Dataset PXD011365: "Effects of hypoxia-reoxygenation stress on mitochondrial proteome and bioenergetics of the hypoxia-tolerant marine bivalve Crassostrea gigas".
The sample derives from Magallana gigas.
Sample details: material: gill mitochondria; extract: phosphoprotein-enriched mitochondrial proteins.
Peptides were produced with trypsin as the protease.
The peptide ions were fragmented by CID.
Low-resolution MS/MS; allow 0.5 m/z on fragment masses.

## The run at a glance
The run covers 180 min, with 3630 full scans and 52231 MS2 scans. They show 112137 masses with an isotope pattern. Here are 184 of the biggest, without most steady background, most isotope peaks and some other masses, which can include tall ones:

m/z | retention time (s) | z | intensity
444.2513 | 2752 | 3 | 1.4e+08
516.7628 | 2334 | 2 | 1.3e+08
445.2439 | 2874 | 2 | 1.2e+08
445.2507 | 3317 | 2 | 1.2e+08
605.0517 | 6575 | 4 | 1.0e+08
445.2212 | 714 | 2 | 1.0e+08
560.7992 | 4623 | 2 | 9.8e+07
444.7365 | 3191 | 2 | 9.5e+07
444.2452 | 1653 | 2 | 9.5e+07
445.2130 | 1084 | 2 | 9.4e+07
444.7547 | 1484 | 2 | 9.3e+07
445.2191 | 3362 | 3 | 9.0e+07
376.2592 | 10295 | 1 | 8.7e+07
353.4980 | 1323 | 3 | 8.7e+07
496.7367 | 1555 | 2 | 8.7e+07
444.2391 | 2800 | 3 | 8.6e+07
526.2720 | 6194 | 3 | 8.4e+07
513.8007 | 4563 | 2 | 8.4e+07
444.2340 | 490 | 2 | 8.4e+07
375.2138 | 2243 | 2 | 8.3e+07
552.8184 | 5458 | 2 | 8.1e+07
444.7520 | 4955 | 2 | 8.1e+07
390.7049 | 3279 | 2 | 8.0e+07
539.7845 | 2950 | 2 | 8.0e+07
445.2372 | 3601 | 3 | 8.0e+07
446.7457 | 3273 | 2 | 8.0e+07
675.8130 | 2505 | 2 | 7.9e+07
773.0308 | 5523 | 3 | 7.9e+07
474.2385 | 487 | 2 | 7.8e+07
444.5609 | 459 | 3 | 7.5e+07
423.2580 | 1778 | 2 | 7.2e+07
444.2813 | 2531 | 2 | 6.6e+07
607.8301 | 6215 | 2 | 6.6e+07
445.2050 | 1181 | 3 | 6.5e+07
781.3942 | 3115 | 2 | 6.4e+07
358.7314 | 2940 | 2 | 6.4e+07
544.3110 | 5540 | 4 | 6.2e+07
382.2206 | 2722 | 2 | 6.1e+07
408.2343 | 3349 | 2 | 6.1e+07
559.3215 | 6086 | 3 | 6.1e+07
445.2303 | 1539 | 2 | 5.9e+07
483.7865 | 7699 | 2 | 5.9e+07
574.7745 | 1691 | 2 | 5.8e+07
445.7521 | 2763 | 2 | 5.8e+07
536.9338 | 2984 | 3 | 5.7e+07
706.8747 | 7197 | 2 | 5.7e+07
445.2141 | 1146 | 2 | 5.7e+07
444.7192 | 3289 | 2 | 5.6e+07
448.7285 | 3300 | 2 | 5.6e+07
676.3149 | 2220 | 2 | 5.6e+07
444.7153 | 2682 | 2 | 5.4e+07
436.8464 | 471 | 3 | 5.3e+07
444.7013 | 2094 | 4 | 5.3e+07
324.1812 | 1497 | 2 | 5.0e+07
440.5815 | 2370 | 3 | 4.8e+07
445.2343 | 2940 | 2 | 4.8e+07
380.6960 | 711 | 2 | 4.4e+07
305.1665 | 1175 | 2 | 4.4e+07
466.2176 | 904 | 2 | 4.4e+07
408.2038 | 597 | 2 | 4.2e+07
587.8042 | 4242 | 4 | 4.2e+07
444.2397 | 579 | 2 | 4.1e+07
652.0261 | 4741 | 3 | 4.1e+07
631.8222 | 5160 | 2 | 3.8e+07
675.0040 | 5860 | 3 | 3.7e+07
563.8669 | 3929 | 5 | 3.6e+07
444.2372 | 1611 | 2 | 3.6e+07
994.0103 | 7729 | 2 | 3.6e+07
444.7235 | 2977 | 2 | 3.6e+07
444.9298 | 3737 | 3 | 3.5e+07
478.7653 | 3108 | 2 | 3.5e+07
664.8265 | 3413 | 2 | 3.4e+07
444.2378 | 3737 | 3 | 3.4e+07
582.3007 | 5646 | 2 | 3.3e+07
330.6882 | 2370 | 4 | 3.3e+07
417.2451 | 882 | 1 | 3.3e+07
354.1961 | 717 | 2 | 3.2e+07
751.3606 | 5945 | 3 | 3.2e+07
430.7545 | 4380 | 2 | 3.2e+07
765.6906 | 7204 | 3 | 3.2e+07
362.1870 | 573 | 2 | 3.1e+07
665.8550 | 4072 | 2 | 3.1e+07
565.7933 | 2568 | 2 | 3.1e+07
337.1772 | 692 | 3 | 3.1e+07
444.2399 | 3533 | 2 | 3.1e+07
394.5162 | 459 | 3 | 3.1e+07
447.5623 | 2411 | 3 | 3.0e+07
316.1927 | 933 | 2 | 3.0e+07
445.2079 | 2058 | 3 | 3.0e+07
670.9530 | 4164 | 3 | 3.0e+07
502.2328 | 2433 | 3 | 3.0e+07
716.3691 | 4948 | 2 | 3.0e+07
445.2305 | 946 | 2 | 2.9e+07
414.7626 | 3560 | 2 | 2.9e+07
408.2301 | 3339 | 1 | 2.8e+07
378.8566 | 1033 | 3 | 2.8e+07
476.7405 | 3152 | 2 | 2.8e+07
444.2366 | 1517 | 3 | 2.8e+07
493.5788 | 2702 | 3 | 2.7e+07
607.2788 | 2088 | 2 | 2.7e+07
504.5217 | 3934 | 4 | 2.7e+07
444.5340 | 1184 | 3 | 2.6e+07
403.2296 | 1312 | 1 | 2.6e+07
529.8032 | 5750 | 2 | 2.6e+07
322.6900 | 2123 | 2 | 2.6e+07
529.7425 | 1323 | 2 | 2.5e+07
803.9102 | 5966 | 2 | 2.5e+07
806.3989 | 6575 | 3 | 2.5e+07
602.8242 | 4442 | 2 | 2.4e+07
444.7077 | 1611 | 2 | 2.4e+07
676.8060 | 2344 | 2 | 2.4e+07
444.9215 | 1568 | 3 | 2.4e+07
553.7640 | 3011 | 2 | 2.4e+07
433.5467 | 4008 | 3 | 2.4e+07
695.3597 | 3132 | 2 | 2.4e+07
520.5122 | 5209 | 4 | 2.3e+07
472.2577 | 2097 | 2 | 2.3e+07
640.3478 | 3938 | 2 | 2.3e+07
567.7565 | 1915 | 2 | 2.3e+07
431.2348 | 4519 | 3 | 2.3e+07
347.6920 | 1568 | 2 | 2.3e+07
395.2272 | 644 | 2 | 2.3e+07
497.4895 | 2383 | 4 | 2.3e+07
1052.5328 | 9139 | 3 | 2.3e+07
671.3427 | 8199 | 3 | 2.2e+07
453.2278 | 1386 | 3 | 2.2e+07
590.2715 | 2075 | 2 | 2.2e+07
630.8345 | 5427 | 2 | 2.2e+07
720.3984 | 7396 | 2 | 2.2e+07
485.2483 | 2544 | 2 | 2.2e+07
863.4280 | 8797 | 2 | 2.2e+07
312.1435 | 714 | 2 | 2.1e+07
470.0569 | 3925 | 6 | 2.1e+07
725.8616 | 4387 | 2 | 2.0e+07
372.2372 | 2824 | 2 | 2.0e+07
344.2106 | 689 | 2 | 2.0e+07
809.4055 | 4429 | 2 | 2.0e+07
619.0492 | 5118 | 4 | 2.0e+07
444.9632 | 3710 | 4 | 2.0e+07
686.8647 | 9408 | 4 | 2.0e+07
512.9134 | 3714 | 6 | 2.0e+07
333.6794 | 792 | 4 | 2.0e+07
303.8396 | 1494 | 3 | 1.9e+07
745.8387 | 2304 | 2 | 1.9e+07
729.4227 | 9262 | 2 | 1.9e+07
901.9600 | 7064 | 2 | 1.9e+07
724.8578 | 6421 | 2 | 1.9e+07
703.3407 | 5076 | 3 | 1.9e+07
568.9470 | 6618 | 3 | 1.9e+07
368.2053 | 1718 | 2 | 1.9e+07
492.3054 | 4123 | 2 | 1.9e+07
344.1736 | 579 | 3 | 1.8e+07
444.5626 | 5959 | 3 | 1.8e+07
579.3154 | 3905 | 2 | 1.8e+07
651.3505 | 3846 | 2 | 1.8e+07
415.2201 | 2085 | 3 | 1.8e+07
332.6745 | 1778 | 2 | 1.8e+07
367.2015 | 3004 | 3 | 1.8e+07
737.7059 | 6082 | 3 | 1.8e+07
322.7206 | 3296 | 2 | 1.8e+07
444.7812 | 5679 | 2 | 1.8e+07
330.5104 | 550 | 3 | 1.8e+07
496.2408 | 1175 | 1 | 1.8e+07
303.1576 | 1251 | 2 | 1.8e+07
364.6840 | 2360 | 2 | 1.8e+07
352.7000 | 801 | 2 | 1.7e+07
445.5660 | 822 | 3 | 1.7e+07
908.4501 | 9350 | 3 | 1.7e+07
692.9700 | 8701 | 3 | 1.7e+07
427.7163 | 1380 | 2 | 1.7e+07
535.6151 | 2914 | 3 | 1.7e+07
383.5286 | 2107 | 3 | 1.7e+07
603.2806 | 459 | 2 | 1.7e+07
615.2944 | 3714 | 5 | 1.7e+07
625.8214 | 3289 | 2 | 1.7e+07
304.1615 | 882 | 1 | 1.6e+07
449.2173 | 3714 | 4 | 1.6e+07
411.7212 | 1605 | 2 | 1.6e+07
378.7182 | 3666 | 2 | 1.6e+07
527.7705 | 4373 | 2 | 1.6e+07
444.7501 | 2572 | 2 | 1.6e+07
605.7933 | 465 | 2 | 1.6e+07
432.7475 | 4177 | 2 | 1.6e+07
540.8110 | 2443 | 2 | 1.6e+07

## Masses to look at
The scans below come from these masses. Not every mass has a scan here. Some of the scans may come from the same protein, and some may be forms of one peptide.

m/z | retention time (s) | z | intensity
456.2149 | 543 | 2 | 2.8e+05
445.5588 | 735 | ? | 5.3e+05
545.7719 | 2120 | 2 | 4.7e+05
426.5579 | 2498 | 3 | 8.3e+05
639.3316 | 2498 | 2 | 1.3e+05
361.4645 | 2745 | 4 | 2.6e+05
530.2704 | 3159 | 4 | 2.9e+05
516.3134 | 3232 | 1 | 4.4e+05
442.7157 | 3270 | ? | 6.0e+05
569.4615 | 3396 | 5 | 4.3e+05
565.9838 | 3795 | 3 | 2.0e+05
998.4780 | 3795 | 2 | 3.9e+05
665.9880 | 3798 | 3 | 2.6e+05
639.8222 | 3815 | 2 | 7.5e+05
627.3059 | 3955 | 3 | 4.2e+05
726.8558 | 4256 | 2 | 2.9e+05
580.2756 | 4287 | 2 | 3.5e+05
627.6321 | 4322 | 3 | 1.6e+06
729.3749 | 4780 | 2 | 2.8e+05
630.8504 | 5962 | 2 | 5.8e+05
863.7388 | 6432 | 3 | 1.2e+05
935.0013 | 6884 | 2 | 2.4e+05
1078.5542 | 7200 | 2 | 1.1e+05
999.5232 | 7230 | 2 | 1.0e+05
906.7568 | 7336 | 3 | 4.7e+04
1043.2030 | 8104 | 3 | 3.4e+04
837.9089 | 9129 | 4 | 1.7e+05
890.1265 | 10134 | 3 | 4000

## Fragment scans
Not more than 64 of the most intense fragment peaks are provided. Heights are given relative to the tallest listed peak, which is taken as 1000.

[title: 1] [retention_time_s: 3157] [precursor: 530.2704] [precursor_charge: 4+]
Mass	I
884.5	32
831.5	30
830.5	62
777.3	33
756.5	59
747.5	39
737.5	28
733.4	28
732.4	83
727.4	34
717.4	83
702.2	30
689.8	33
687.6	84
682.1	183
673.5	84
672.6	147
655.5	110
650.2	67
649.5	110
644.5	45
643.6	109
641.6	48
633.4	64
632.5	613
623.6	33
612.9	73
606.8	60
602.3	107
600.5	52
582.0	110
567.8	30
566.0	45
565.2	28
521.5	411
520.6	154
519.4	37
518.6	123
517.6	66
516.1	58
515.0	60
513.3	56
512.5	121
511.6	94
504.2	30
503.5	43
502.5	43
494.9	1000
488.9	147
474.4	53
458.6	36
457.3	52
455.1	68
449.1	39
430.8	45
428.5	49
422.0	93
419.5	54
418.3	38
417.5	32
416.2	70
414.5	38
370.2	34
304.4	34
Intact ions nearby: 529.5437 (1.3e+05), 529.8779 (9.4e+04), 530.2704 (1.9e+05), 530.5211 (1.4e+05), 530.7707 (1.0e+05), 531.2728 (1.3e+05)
First choice: GPQKPFTVTEKPENFENR
How sure: confident
Ions assigned:
- y3, 418.3
- y10^3+, 422.0
- y12^3+, 488.9
- y4, 565.2
- y9^2+, 582.0
- y10^2+, 632.5
- b6 or y16^3+, 655.5
- y11^2+, 682.1
- y12^2+, 732.4
- b7, 756.5

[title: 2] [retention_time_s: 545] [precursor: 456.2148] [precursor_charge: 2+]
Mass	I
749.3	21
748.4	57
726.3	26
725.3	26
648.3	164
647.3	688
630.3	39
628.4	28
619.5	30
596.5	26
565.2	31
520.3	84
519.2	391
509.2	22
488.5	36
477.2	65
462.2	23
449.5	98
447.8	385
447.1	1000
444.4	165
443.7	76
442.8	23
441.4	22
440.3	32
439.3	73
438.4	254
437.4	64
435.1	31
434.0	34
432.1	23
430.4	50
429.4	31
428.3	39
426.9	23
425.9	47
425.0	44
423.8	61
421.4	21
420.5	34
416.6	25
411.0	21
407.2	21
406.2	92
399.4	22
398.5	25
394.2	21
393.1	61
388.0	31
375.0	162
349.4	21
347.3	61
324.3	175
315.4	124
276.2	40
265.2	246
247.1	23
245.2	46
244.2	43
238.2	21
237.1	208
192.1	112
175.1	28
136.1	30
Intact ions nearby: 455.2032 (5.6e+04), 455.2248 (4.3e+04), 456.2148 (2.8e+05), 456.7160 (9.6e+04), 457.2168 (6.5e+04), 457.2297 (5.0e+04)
First choice: YTQGDATR
How sure: confident
Ions assigned:
- y1, 175.1
- a2, 237.1
- b2-18, 247.1
- b2, 265.2
- y2, 276.2
- y6-18^2+, 315.4
- y6^2+, 324.3
- y3, 347.3
- b3-18 or y7^2+, 375.0
- b3, 393.1
- b3 M+1, 394.2
- b4-18, 432.1
- parent-18^2+, 447.1
- y4, 462.2
- y5, 519.2
- y5 M+1, 520.3
- b5, 565.2
- y6-17, 630.3
- y6, 647.3
- y6 M+1, 648.3
- y7, 748.4
- y7 M+1, 749.3

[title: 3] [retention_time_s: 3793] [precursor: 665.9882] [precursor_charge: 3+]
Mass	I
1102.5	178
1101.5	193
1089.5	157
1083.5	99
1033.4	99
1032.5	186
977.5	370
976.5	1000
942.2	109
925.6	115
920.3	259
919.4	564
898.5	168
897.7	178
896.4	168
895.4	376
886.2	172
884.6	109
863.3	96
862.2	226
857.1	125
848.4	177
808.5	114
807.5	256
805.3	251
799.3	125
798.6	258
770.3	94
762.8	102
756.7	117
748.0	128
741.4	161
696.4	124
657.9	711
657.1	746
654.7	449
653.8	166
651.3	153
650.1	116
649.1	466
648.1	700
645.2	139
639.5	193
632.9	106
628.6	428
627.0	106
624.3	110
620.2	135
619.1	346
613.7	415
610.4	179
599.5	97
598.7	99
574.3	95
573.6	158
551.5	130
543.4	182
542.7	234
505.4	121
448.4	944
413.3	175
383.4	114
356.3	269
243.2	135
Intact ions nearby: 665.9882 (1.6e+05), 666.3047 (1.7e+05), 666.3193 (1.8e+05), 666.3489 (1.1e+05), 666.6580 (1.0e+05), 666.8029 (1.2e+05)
First choice: IAVVTTDGETNPGGADSYTK
How sure: confident
Ions assigned:
- b4, 383.4
- y9^2+, 448.4
- y10^2+, 505.4
- b11^2+, 551.5
- b13^2+, 628.6
- b14-18^2+, 648.1
- b14^2+, 657.1
- y7, 741.4
- y8 or y16-18^2+, 798.6
- y16^2+, 807.5
- y17^2+, 857.1
- y9, 895.4
- y9 M+1, 896.4
- b19^2+, 925.6
- y19^2+, 942.2
- b11, 1101.5

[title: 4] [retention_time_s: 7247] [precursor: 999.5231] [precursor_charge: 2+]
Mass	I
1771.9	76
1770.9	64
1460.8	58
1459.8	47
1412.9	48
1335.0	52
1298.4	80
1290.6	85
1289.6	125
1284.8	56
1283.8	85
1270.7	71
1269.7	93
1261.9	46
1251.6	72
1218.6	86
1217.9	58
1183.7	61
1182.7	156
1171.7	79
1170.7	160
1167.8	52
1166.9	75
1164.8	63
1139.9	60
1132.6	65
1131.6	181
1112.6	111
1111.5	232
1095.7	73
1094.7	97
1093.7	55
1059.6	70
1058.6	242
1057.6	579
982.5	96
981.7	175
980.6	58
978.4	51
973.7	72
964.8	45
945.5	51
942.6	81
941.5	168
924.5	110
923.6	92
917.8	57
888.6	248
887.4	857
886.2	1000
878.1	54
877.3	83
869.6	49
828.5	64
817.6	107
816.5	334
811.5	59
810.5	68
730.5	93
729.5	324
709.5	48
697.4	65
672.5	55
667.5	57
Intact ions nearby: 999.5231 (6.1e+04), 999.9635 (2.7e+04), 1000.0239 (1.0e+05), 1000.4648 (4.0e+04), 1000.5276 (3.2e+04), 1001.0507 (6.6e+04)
First choice: EVNDQELLGIASGPESVIK
How sure: fairly confident
Ions assigned:
- y6, 672.5
- b6-18, 697.4
- y7, 729.5
- y7 M+1, 730.5
- b7-18, 810.5
- y8, 816.5
- y8 M+1, 817.6
- y9-18, 869.6
- b8-18, 923.6
- b8-17, 924.5
- b8, 941.5
- b8 M+1, 942.6
- b9-18, 980.6
- y11, 1057.6
- y11 M+1, 1058.6
- b10-18, 1093.7
- b10-17, 1094.7
- b10-17 M+1, 1095.7
- b10, 1111.5
- b10 M+1, 1112.6
- y12, 1170.7
- y12 M+1, 1171.7
- b11, 1182.7
- b11 M+1, 1183.7
- b12-18, 1251.6
- b12, 1269.7
- b12 M+1, 1270.7
- y13, 1283.8
- y13 M+1, 1284.8
- y14, 1412.9

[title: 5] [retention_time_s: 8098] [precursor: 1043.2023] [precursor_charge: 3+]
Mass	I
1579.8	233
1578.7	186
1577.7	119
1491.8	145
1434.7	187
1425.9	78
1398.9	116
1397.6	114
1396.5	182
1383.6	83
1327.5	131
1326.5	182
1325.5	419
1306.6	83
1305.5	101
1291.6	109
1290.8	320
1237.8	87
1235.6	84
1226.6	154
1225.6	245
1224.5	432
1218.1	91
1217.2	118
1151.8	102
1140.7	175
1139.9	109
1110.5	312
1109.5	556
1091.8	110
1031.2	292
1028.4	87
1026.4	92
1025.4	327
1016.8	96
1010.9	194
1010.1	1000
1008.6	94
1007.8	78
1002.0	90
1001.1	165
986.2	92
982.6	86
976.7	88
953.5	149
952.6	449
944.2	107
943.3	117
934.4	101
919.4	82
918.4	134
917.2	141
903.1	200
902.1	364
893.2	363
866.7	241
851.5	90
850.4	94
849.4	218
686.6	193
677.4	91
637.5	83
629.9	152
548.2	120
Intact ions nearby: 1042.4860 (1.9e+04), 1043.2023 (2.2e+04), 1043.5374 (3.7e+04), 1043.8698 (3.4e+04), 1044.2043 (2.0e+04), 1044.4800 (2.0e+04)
First choice: GGRPGLVPQIAVLITDGSATDPYTAESEANK
How sure: tentative
Next best: GGRPGLVPQIAVLLTDGSATDPYTAESEANK - doubtful
Leucine and isoleucine cannot be told apart here.
Ions assigned, taking the likeliest candidate:
- y5, 548.2
- b13^2+, 629.9
- b7, 637.5
- y6 or b14-18^2+, 677.4
- b14^2+, 686.6
- y8, 849.4
- y8 M+1, 850.4
- b18^2+, 866.7
- b19-18^2+, 893.2
- b19^2+, 902.1
- b20^2+, 952.6
- b21-18^2+, 1001.1
- b21^2+, 1010.1
- y10, 1109.5
- y10 M+1, 1110.5
- b25-18^2+, 1217.2
- y11, 1224.5
- y11 M+1, 1225.6
- b26^2+, 1290.8
- y12, 1325.5
- y12 M+1, 1326.5
- y13, 1396.5
- y13 M+1, 1397.6
- b28^2+, 1398.9
- b29-17^2+, 1425.9
- b29^2+, 1434.7

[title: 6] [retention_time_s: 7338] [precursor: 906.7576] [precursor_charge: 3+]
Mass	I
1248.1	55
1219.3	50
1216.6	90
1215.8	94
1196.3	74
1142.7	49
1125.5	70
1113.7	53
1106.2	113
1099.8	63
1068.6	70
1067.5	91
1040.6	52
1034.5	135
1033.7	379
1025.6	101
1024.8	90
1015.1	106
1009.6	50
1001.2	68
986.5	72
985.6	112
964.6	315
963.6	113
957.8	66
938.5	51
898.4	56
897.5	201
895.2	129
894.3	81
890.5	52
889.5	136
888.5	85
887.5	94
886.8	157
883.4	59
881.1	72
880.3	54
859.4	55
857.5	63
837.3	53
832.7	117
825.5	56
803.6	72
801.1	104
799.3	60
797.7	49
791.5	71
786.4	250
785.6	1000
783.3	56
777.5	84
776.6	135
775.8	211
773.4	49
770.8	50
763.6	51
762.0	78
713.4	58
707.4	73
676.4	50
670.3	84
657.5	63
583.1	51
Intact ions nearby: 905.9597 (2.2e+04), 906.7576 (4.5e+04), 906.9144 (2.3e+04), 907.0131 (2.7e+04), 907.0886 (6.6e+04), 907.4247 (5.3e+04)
First choice: TSVPSMSTPFTNSNAADLNLSSDFSK
How sure: fairly confident
Ions assigned:
- y5, 583.1
- y6, 670.3
- b8-18, 773.4
- b8, 791.5
- y8, 897.5
- y8 M+1, 898.4
- y18^2+, 964.6
- y19^2+, 1015.1
- y10, 1125.5

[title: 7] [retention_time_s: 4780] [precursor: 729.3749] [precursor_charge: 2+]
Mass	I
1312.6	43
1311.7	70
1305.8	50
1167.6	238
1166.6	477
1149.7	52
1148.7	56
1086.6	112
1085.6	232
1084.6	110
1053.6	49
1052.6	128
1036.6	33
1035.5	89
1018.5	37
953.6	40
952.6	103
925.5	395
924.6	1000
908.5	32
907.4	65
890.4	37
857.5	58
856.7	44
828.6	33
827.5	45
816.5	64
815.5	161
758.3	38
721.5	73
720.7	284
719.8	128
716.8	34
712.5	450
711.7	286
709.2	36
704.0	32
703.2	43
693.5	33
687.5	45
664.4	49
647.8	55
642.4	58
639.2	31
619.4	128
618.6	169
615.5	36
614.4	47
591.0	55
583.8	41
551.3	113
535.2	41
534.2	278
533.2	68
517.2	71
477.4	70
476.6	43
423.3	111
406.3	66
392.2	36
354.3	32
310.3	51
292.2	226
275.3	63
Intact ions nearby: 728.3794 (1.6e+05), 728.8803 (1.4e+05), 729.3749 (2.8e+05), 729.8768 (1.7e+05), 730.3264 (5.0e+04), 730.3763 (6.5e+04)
First choice: YQNQPYLQLYK
How sure: confident
Ions assigned:
- b2-17, 275.3
- b2, 292.2
- y2, 310.3
- y3, 423.3
- b4-17, 517.2
- y4-18, 533.2
- b4, 534.2
- b4 M+1, 535.2
- y4, 551.3
- y9^2+, 583.8
- b5-17, 614.4
- y5, 664.4
- parent-18^2+, 720.7
- y6, 827.5
- b7-17, 890.4
- b7, 907.4
- b7 M+1, 908.5
- y7, 924.6
- y7 M+1, 925.5
- b8-17, 1018.5
- b8, 1035.5
- b8 M+1, 1036.6
- y8, 1052.6
- y8 M+1, 1053.6
- y9, 1166.6
- y9 M+1, 1167.6
- b10, 1311.7
- b10 M+1, 1312.6

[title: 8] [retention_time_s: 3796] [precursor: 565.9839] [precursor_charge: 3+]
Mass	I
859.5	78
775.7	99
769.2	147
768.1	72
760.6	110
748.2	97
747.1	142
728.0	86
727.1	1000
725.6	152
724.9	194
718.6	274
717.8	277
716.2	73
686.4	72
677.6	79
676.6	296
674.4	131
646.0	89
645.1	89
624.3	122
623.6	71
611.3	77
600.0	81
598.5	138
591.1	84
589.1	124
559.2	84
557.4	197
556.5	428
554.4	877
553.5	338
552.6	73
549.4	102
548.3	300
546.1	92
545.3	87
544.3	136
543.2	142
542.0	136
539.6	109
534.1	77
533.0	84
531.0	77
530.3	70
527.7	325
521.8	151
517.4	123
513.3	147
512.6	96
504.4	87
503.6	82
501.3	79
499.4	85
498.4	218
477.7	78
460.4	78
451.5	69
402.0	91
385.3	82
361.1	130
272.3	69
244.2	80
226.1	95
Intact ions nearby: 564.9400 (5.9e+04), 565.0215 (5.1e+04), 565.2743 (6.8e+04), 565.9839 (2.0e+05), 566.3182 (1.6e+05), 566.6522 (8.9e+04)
First choice: DKTGVLGATQNIIHTK
How sure: confident
Ions assigned:
- b2-18, 226.1
- b2, 244.2
- y3, 385.3
- y13^3+, 451.5
- y4, 498.4
- y4 M+1, 499.4
- b5, 501.3
- y9^2+, 513.3
- y15^3+, 527.7
- y10^2+, 542.0
- y11^2+, 598.5
- b12^2+, 600.0
- y5, 611.3
- y13^2+, 676.6
- b14^2+, 724.9
- y14^2+, 727.1
- b15^2+, 775.7

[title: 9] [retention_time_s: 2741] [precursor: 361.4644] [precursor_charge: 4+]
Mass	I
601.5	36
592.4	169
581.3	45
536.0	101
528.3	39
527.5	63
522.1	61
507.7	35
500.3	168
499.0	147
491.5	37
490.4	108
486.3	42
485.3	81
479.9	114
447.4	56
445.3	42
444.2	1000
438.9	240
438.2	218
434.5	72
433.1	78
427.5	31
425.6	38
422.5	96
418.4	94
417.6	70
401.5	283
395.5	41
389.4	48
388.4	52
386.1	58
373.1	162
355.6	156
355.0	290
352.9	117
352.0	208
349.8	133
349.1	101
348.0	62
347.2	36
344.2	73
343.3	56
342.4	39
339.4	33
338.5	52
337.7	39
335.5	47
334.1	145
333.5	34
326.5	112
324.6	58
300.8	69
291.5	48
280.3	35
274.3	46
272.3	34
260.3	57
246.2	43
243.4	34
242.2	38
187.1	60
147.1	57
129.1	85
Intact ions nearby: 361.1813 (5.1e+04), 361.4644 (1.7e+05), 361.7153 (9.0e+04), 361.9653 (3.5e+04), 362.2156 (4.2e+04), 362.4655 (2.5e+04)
First choice: IKDKDVYHAILK
How sure: confident
Ions assigned:
- y1, 147.1
- y3, 373.1
- y7^2+ or b7-18^2+, 422.5
- y4, 444.2
- y4 M+1, 445.3
- y8^2+, 479.9
- b4, 485.3
- b8^2+, 500.3
- b9^2+, 536.0
- y5, 581.3
- b10^2+ or y10-18^2+, 592.4

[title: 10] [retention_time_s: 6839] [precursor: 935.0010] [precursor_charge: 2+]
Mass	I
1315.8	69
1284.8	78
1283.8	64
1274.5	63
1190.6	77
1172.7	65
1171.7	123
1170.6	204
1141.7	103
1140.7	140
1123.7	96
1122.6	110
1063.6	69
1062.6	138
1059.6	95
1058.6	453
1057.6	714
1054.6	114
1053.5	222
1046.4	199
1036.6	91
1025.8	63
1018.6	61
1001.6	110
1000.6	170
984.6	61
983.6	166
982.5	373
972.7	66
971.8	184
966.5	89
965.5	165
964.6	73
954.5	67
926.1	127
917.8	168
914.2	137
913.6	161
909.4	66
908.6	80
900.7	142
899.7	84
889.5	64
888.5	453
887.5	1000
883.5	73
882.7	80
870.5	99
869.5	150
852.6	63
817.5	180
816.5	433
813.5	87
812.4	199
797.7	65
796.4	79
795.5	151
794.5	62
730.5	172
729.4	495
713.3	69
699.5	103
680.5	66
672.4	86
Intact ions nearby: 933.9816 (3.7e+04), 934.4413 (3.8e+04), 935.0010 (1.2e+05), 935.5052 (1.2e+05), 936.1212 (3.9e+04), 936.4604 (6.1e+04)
Relative to scan 4, the neutral mass is about 129.04 Da lighter. Shared peaks include that scan's y6, y7, y8, y11, y12 and y13. Shifted by that mass: that scan's b8 to 812.4 (b7 here), b10 to 982.5 (b9 here), b11 to 1053.5 (b10 here), b12 to 1140.7 (b11 here).
First choice: VNDQELLGIASGPESVIK
How sure: fairly confident
Ions assigned:
- y6, 672.4
- y7, 729.4
- y7 M+1, 730.5
- b7-18, 794.5
- b7-17, 795.5
- b7-17 M+1, 796.4
- b7, 812.4
- b7 M+1, 813.5
- y8, 816.5
- y8 M+1, 817.5
- b8 or y9-18, 869.5
- y9, 887.5
- y9 M+1, 888.5
- parent-18^2+, 926.1
- b9-18, 964.6
- b9-17, 965.5
- b9-17 M+1, 966.5
- b9, 982.5
- y10, 1000.6
- y10 M+1, 1001.6
- b10-17, 1036.6
- b10, 1053.5
- b10 M+1, 1054.6
- y11, 1057.6
- y11 M+1, 1058.6
- b11-18, 1122.6
- b11-18 M+1, 1123.7
- b11, 1140.7
- b11 M+1, 1141.7
- y12, 1170.6
- y12 M+1, 1171.7
- y13, 1283.8

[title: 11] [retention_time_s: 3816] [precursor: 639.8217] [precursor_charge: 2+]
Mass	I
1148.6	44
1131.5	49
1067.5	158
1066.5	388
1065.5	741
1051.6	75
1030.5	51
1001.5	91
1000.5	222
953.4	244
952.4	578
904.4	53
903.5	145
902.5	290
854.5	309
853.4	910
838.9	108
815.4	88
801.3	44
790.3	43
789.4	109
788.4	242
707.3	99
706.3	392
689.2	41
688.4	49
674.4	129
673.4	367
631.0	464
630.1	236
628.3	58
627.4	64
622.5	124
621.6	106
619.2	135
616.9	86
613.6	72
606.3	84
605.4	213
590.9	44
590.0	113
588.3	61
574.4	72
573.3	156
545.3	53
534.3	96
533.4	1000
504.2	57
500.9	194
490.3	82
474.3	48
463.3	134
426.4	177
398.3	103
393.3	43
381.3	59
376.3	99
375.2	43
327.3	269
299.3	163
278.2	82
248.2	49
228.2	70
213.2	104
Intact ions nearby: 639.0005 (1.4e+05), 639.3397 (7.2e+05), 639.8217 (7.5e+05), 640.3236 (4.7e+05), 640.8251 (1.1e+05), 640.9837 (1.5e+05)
First choice: VGAVVFSDEAER
How sure: confident
Ions assigned:
- b3, 228.2
- b4, 327.3
- y3, 375.2
- a5, 398.3
- b5, 426.4
- y4, 504.2
- a6, 545.3
- b6, 573.3
- b6 M+1, 574.4
- y5, 619.2
- parent-18^2+, 631.0
- y6-18, 688.4
- y6, 706.3
- y6 M+1, 707.3
- y7, 853.4
- y7 M+1, 854.5
- b9, 904.4
- y8, 952.4
- y8 M+1, 953.4
- y9, 1051.6

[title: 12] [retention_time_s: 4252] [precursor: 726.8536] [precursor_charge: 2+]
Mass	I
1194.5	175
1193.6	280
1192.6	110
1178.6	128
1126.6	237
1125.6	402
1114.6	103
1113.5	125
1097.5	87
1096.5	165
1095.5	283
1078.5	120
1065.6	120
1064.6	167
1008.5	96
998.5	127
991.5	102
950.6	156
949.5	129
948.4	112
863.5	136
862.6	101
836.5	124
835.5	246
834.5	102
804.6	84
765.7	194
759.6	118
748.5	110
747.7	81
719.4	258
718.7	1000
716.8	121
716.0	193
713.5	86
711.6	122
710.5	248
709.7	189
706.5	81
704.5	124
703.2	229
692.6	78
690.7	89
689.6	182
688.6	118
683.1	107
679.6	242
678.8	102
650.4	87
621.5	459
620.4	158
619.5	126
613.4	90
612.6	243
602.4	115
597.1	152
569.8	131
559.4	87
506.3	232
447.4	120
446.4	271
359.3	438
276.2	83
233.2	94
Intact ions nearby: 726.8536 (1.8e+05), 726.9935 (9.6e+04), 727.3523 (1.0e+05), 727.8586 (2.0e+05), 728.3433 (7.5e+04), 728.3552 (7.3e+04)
First choice: FIENSC[Propionamide]EIGIEK
How sure: fairly confident
Ions assigned:
- a2, 233.2
- y2, 276.2
- y4, 446.4
- y5, 559.4
- y10^2+, 597.1
- y6, 688.6
- b6-17, 748.5
- y7, 862.6
- y8, 949.5
- b9, 1064.6
- b9 M+1, 1065.6
- y10, 1192.6

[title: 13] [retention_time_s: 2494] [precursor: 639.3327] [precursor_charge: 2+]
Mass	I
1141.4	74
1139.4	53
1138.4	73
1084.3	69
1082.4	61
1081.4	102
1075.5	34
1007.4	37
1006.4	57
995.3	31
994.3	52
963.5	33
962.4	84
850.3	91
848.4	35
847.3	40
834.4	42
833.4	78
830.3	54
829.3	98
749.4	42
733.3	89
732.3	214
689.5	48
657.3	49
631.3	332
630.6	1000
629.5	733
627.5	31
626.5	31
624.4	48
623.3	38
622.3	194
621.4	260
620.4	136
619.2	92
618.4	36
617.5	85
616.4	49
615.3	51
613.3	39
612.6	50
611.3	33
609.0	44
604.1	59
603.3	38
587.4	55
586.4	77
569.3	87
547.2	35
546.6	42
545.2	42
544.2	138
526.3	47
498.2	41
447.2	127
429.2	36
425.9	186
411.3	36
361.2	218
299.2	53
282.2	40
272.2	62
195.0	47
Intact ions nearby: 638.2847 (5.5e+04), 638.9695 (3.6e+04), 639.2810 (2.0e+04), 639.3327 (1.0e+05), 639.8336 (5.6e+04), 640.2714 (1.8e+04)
First choice: NALETYASRPR
How sure: confident
Ions assigned:
- y2, 272.2
- b3-17, 282.2
- b3, 299.2
- y7^2+, 425.9
- y4-17, 498.2
- y5-17, 569.3
- y5, 586.4
- parent-18^2+, 630.6
- y6-17, 732.3
- y6-17 M+1, 733.3
- y6, 749.4
- b8 or y7, 850.3
- y8-17, 962.4
- y8-17 M+1, 963.5
- b9, 1006.4
- b9 M+1, 1007.4

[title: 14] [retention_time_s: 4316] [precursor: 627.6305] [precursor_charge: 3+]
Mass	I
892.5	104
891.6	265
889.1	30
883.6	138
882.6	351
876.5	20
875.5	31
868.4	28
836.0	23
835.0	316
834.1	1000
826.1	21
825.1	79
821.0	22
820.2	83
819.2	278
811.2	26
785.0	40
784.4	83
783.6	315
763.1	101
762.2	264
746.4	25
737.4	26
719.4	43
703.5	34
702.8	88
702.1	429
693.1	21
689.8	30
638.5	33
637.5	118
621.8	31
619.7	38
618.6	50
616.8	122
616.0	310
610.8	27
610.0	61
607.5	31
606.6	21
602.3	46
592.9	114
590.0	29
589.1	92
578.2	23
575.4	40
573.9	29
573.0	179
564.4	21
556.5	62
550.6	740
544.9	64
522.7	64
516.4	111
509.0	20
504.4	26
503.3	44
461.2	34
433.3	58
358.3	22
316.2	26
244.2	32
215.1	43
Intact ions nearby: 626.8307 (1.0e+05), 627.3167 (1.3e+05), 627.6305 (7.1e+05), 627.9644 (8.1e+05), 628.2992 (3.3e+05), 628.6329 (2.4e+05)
First choice: VDTYEELRENELQDK
How sure: fairly confident
Ions assigned:
- b2, 215.1
- y2-18, 244.2
- b3, 316.2
- b4-18, 461.2
- y4, 503.3
- y8^2+, 516.4
- y9^2+, 573.0
- y10^2+, 637.5
- y11^2+, 702.1
- y12^2+, 783.6
- y13^2+, 834.1
- y7, 875.5
- y7 M+1, 876.5
- y14-18^2+, 882.6
- y14^2+, 891.6

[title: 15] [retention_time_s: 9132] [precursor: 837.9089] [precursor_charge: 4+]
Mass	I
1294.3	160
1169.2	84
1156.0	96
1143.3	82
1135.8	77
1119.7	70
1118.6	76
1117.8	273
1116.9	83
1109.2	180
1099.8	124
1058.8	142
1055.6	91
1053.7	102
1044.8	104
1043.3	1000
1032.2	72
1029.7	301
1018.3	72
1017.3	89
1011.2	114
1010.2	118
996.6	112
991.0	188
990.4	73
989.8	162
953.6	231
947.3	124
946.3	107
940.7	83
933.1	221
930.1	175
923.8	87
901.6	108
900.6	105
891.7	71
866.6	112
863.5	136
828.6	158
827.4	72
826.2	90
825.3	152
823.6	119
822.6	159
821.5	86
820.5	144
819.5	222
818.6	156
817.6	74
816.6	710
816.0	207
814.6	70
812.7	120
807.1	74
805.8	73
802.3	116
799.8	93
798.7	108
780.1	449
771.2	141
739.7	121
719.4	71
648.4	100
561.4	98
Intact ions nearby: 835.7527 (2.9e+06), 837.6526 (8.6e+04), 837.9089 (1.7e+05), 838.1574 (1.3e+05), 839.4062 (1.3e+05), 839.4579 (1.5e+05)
First choice: MSELNALSSDPQSQHVFDVDSLEGLSSIVSR selected as M+1
How sure: tentative
Ions assigned:
- y22^3+, 805.8
- b9, 933.1
- y9, 947.3
- b19^2+, 1043.3

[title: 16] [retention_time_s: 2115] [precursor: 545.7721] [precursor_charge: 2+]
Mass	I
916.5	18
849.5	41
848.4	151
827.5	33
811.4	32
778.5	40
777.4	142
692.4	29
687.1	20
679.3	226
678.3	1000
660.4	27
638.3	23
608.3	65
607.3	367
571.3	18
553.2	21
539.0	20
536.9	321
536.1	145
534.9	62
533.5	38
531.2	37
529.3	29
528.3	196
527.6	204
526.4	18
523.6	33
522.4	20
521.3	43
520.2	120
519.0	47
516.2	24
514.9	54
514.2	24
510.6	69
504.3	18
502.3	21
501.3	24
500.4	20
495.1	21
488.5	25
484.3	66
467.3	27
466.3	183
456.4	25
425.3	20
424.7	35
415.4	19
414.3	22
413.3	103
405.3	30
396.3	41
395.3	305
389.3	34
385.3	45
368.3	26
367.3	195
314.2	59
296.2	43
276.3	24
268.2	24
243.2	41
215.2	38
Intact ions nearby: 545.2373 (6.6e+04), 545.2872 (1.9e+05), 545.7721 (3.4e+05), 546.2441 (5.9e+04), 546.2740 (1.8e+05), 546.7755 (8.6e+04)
First choice: ELAVASDETR
How sure: confident
Ions assigned:
- a2, 215.2
- b2, 243.2
- y2, 276.3
- b3-18, 296.2
- b3, 314.2
- a4, 385.3
- b4-18, 395.3
- b4-18 M+1, 396.3
- y3, 405.3
- b4, 413.3
- b4 M+1, 414.3
- b5-18, 466.3
- b5-18 M+1, 467.3
- b5, 484.3
- y4, 520.2
- y4 M+1, 521.3
- parent-18^2+, 536.9
- b6-18, 553.2
- b6, 571.3
- y5, 607.3
- y5 M+1, 608.3
- y6, 678.3
- y6 M+1, 679.3
- y7, 777.4
- y7 M+1, 778.5
- y8, 848.4
- y8 M+1, 849.5
- b9, 916.5

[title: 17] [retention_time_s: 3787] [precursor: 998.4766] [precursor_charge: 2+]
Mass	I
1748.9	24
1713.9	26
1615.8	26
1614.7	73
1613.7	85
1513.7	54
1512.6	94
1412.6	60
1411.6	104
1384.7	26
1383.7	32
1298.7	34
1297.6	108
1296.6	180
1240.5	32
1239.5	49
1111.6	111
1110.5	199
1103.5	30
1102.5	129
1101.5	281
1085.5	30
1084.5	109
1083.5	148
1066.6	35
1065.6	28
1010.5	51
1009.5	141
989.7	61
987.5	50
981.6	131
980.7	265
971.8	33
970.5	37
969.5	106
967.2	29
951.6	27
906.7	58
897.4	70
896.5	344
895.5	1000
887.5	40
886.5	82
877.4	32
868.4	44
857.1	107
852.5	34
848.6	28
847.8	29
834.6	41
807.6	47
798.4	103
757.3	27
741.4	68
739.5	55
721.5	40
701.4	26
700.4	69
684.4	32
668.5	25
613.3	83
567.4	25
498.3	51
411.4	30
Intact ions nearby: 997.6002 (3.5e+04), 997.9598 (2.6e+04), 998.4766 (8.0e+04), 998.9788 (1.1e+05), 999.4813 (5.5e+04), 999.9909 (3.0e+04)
The same neutral mass as scan 3, at another charge and at about the same time. Recurring here: scan 3's b11, y7, y9, y16^2+ and y17^2+.
First choice: IAVVTTDGETNPGGADSYTK
How sure: confident
Ions assigned:
- y4, 498.3
- b6-18, 567.4
- y5, 613.3
- y6, 684.4
- b7, 700.4
- b7 M+1, 701.4
- b8-18, 739.5
- y7, 741.4
- y8, 798.4
- y16^2+, 807.6
- y17^2+, 857.1
- b9-18, 868.4
- y9-18, 877.4
- b9, 886.5
- b9 M+1, 887.5
- y9, 895.5
- y9 M+1, 896.5
- y18^2+, 906.7
- b10-18, 969.5
- b10, 987.5
- y10, 1009.5
- y10 M+1, 1010.5
- b11-18, 1083.5
- b11, 1101.5
- b11 M+1, 1102.5
- y11, 1110.5
- y11 M+1, 1111.6
- y12, 1239.5
- y12 M+1, 1240.5
- y13, 1296.6
- y13 M+1, 1297.6
- b15, 1383.7
- b15 M+1, 1384.7
- y14, 1411.6
- y14 M+1, 1412.6
- y15, 1512.6
- y15 M+1, 1513.7
- y16, 1613.7
- y16 M+1, 1614.7
- b18, 1748.9

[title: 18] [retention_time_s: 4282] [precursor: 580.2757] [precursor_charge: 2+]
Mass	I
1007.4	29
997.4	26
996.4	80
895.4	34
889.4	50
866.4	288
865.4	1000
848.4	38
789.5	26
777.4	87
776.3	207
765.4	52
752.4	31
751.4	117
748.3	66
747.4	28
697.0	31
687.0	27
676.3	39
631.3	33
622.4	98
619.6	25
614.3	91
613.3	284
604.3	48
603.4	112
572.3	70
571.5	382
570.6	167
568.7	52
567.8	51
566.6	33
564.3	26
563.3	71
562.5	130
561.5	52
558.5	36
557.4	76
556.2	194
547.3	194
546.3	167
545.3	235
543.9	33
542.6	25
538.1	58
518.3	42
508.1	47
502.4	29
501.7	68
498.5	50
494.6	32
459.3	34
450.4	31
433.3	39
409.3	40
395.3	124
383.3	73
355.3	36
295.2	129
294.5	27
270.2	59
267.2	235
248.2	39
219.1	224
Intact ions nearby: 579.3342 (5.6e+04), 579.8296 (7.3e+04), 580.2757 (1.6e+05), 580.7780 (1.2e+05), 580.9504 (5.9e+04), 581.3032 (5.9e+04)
First choice: YMNENIFTK
How sure: confident
Ions assigned:
- y2, 248.2
- a2, 267.2
- b2, 295.2
- y3, 395.3
- b3, 409.3
- y7^2+, 433.3
- parent-18^2+, 571.5
- y5, 622.4
- b6-18, 747.4
- b6-17, 748.3
- y6, 751.4
- y6 M+1, 752.4
- b6, 765.4
- y7, 865.4
- y7 M+1, 866.4
- b7-17, 895.4
- y8 or b8-17, 996.4

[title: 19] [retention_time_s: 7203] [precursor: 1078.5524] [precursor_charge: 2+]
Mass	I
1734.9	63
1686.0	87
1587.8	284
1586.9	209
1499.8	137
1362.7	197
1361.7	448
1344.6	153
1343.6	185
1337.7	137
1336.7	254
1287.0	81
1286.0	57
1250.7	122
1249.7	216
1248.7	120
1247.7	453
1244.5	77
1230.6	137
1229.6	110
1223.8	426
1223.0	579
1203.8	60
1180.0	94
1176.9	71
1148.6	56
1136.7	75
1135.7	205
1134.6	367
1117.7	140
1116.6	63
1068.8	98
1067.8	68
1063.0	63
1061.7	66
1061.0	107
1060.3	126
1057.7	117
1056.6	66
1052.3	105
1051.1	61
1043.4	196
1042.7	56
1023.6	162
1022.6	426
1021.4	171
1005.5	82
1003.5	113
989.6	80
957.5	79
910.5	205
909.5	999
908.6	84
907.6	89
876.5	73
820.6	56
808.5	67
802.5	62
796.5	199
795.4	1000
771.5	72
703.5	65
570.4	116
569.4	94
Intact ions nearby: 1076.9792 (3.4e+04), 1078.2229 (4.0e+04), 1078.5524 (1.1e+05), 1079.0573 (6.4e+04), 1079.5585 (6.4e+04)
First choice: TQVAAVSYSNIINPEFQFK
How sure: confident
Ions assigned:
- y4, 569.4
- b6, 570.4
- y6, 795.4
- y6 M+1, 796.5
- b8-18, 802.5
- b8, 820.6
- b9, 907.6
- y7, 909.5
- y7 M+1, 910.5
- b10-18, 1003.5
- y8-17, 1005.5
- b10, 1021.4
- y8, 1022.6
- y8 M+1, 1023.6
- b11-18, 1116.6
- y9-18 or b11-17, 1117.7
- b11, 1134.6
- b12-18, 1229.6
- b12-17, 1230.6
- b12, 1247.7
- b12 M+1, 1248.7
- y10, 1249.7
- y10 M+1, 1250.7
- y11, 1336.7
- y11 M+1, 1337.7
- b13, 1361.7
- b13 M+1, 1362.7
- y12, 1499.8
- y13, 1586.9
- b15, 1587.8
- b16, 1734.9

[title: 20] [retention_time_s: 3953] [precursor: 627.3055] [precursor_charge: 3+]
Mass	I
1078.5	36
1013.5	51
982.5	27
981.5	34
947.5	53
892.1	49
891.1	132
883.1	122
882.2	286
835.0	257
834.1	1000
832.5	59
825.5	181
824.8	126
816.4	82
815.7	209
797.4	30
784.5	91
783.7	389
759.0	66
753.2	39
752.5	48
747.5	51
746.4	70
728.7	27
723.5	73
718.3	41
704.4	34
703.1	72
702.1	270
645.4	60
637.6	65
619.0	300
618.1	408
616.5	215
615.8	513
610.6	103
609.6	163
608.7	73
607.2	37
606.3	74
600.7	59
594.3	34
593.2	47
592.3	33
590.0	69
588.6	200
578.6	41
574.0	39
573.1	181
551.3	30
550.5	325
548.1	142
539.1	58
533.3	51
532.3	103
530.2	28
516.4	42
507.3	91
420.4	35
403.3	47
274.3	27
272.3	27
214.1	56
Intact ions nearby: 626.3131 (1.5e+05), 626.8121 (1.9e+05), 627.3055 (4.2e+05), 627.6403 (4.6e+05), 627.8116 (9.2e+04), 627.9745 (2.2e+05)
First choice: VNTYEELRENELQDK
How sure: confident
Ions assigned:
- b2, 214.1
- y8-18^2+, 507.3
- y8^2+, 516.4
- y13-18^3+, 550.5
- y9^2+, 573.1
- b10-18^2+, 615.8
- y10^2+, 637.6
- y11^2+, 702.1
- b6-18, 718.3
- y6, 746.4
- y12^2+, 783.7
- y13-18^2+, 824.8
- y13^2+, 834.1
- y14-18^2+, 882.2
- y14^2+, 891.1

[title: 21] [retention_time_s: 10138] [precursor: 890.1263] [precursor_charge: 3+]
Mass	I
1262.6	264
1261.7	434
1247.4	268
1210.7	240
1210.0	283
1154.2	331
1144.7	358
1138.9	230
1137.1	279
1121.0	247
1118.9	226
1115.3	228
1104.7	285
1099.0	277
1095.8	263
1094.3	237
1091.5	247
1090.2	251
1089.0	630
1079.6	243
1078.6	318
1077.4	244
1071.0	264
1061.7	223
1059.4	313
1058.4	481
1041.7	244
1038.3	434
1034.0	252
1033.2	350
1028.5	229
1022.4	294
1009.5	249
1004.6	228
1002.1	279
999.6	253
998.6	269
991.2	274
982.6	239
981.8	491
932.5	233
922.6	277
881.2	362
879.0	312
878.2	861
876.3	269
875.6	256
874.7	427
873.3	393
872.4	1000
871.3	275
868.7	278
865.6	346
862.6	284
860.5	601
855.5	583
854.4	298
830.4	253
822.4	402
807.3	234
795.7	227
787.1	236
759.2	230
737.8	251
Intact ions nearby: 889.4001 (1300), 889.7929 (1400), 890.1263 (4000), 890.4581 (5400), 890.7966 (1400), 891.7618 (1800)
First choice: NVFFVDELIALN[Deamidated]TISDAVLTELC[Carbamidomethyl]A
How sure: tentative
Next best: NVFFVDELIALNTISDAVLTELC[Carbamidomethyl]A selected as M+1 - doubtful
The 1 Da shift has two readings: isotope or deamidation.
Ions assigned, taking the likeliest candidate:
- y8, 876.3
- b17^2+, 932.5
- b18^2+, 981.8
- b9, 1077.4
- y10, 1078.6
- y10 M+1, 1079.6
- b20^2+, 1089.0
- b21-18^2+, 1144.7
- b11, 1261.7
- b11 M+1, 1262.6

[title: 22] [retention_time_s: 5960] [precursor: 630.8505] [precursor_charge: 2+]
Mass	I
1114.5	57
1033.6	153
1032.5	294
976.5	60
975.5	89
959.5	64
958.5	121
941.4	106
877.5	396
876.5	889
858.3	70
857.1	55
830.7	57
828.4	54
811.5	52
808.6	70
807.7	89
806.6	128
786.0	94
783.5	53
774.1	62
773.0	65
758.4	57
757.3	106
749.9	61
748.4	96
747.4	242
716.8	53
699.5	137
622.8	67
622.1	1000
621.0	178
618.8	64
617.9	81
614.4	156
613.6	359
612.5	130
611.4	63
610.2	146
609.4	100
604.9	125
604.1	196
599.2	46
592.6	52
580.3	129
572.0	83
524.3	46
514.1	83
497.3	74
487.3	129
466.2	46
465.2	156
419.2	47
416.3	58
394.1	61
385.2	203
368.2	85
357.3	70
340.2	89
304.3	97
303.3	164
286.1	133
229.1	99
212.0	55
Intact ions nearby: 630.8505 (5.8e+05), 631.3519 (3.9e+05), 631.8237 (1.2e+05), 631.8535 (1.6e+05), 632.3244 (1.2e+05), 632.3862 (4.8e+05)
First choice: NNGVEIFAIGVK
How sure: confident
Ions assigned:
- b2-17, 212.0
- b2, 229.1
- b3, 286.1
- y3, 303.3
- a4, 357.3
- b4-17, 368.2
- b4, 385.2
- y4, 416.3
- y5, 487.3
- b5-17, 497.3
- b5, 514.1
- b6-17, 610.2
- b6-17 M+1, 611.4
- parent-18^2+, 622.1
- y7, 747.4
- y7 M+1, 748.4
- b7-17, 757.3
- b7-17 M+1, 758.4
- b8-17, 828.4
- y8, 876.5
- y8 M+1, 877.5
- b9-17, 941.4
- b9, 958.5
- b9 M+1, 959.5
- y9, 975.5
- y9 M+1, 976.5
- y10, 1032.5
- y10 M+1, 1033.6
- b11, 1114.5

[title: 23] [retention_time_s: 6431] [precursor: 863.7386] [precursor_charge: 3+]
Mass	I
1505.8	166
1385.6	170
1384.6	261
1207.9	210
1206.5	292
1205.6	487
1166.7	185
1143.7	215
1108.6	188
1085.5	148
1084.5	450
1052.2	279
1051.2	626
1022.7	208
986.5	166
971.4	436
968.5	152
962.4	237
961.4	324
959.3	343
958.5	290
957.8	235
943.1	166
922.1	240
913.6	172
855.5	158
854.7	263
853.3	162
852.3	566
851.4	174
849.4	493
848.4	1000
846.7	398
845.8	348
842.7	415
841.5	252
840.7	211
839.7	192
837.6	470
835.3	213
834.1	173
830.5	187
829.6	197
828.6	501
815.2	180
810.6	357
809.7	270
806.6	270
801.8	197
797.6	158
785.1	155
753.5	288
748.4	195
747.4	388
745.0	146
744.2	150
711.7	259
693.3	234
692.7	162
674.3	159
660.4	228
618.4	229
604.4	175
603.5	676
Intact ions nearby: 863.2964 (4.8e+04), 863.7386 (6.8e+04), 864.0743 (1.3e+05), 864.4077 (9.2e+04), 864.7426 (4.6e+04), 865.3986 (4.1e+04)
First choice: KSDDNNPSLIGENPFLTEENAER
How sure: confident
Ions assigned:
- y10^2+, 603.5
- y5, 618.4
- y11^2+, 660.4
- b6, 674.3
- y6, 747.4
- y6 M+1, 748.4
- y13^2+, 753.5
- b15^2+, 815.2
- y7, 848.4
- y7 M+1, 849.4
- b17^2+, 922.1
- y17^2+, 958.5
- y8, 961.4
- y8 M+1, 962.4
- b9, 971.4
- b18^2+, 986.5
- b19^2+, 1051.2
- b10, 1084.5
- b10 M+1, 1085.5
- y9, 1108.6
- b21^2+, 1143.7
- y10, 1205.6
- y10 M+1, 1206.5
- b13, 1384.6
- b13 M+1, 1385.6
- y13, 1505.8

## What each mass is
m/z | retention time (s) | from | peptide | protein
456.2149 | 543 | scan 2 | YTQGDATR | a variant or close relative of Collagen alpha-6(VI) chain (K1Q9Z2)
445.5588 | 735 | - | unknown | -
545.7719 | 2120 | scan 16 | ELAVASDETR | Collagen alpha-6(VI) chain (K1Q9Z2)
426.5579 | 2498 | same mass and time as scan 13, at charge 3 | NALETYASRPR | Collagen alpha-6(VI) chain (K1Q9Z2)
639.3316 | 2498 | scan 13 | NALETYASRPR | Collagen alpha-6(VI) chain (K1Q9Z2)
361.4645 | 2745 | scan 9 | IKDKDVYHAILK | Uncharacterized protein (A0A8W8NP12)
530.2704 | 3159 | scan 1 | GPQKPFTVTEKPENFENR | WSC domain-containing protein (A0A8W8MIC1)
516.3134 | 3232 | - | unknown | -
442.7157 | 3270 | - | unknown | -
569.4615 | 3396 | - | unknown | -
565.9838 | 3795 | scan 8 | DKTGVLGATQNIIHTK | Collagen alpha-6(VI) chain (K1Q9Z2)
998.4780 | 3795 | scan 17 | IAVVTTDGETNPGGADSYTK | Collagen alpha-6(VI) chain (K1Q9Z2)
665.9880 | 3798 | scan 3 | IAVVTTDGETNPGGADSYTK | Collagen alpha-6(VI) chain (K1Q9Z2)
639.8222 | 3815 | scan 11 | VGAVVFSDEAER | Collagen alpha-6(VI) chain (K1Q9Z2)
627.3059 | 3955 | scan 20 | VNTYEELRENELQDK | a variant or close relative of Collagen alpha-6(VI) chain (K1Q9Z2)
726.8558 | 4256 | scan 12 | FIENSC[Propionamide]EIGIEK | Uncharacterized protein (A0A8W8NP12)
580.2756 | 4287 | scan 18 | YMNENIFTK | a variant or close relative of Collagen alpha-6(VI) chain (K1Q9Z2)
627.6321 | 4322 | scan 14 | VDTYEELRENELQDK | Collagen alpha-6(VI) chain (K1Q9Z2)
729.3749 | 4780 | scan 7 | YQNQPYLQLYK | Large ribosomal subunit protein bL17m (A0A8W8MP53)
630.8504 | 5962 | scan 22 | NNGVEIFAIGVK | Collagen alpha-6(VI) chain (K1Q9Z2)
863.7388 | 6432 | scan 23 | KSDDNNPSLIGENPFLTEENAER | Chaperone activity of bc1 complex-like, mitochondrial (K1Q3G8)
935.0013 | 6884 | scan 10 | VNDQELLGIASGPESVIK | Collagen alpha-6(VI) chain (K1Q9Z2)
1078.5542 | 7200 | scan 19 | TQVAAVSYSNIINPEFQFK | a variant or close relative of Collagen alpha-6(VI) chain (K1Q9Z2)
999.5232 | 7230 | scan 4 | EVNDQELLGIASGPESVIK | Collagen alpha-6(VI) chain (K1Q9Z2)
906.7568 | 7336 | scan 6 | TSVPSMSTPFTNSNAADLNLSSDFSK | Chaperone activity of bc1 complex-like, mitochondrial (K1Q3G8)
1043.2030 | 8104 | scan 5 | GGRPGLVPQIAVLITDGSATDPYTAESEANK (I or L uncertain) | Collagen alpha-6(VI) chain (K1Q9Z2)
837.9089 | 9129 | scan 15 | MSELNALSSDPQSQHVFDVDSLEGLSSIVSR selected as M+1 (uncertain) | Collagen alpha-6(VI) chain (K1Q9Z2), if the peptide is right
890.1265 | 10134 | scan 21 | NVFFVDELIALN[Deamidated]TISDAVLTELC[Carbamidomethyl]A (only a guess) | a variant or close relative of Collagen alpha-6(VI) chain (K1Q9Z2), if the peptide is right

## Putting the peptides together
- Scans 2, 3, 4, 5, 8, 10, 11, 13, 14, 16, 17, 18, 19, 20 and 22: 14 peptides of Collagen alpha-6(VI) chain (CGI_10022004, K1Q9Z2, Magallana gigas) or of its close relatives. Scans 15 and 21 may belong here too.
- Scans 6 and 23: 2 peptides of Chaperone activity of bc1 complex-like, mitochondrial (CGI_10013295, K1Q3G8, Magallana gigas). These scans cover residues 107-132 and 266-288 of its 968 residues.
- Scans 9 and 12: 2 peptides of Uncharacterized protein (A0A8W8NP12, Magallana gigas). These scans cover residues 126-137 and 202-213 of its 255 residues.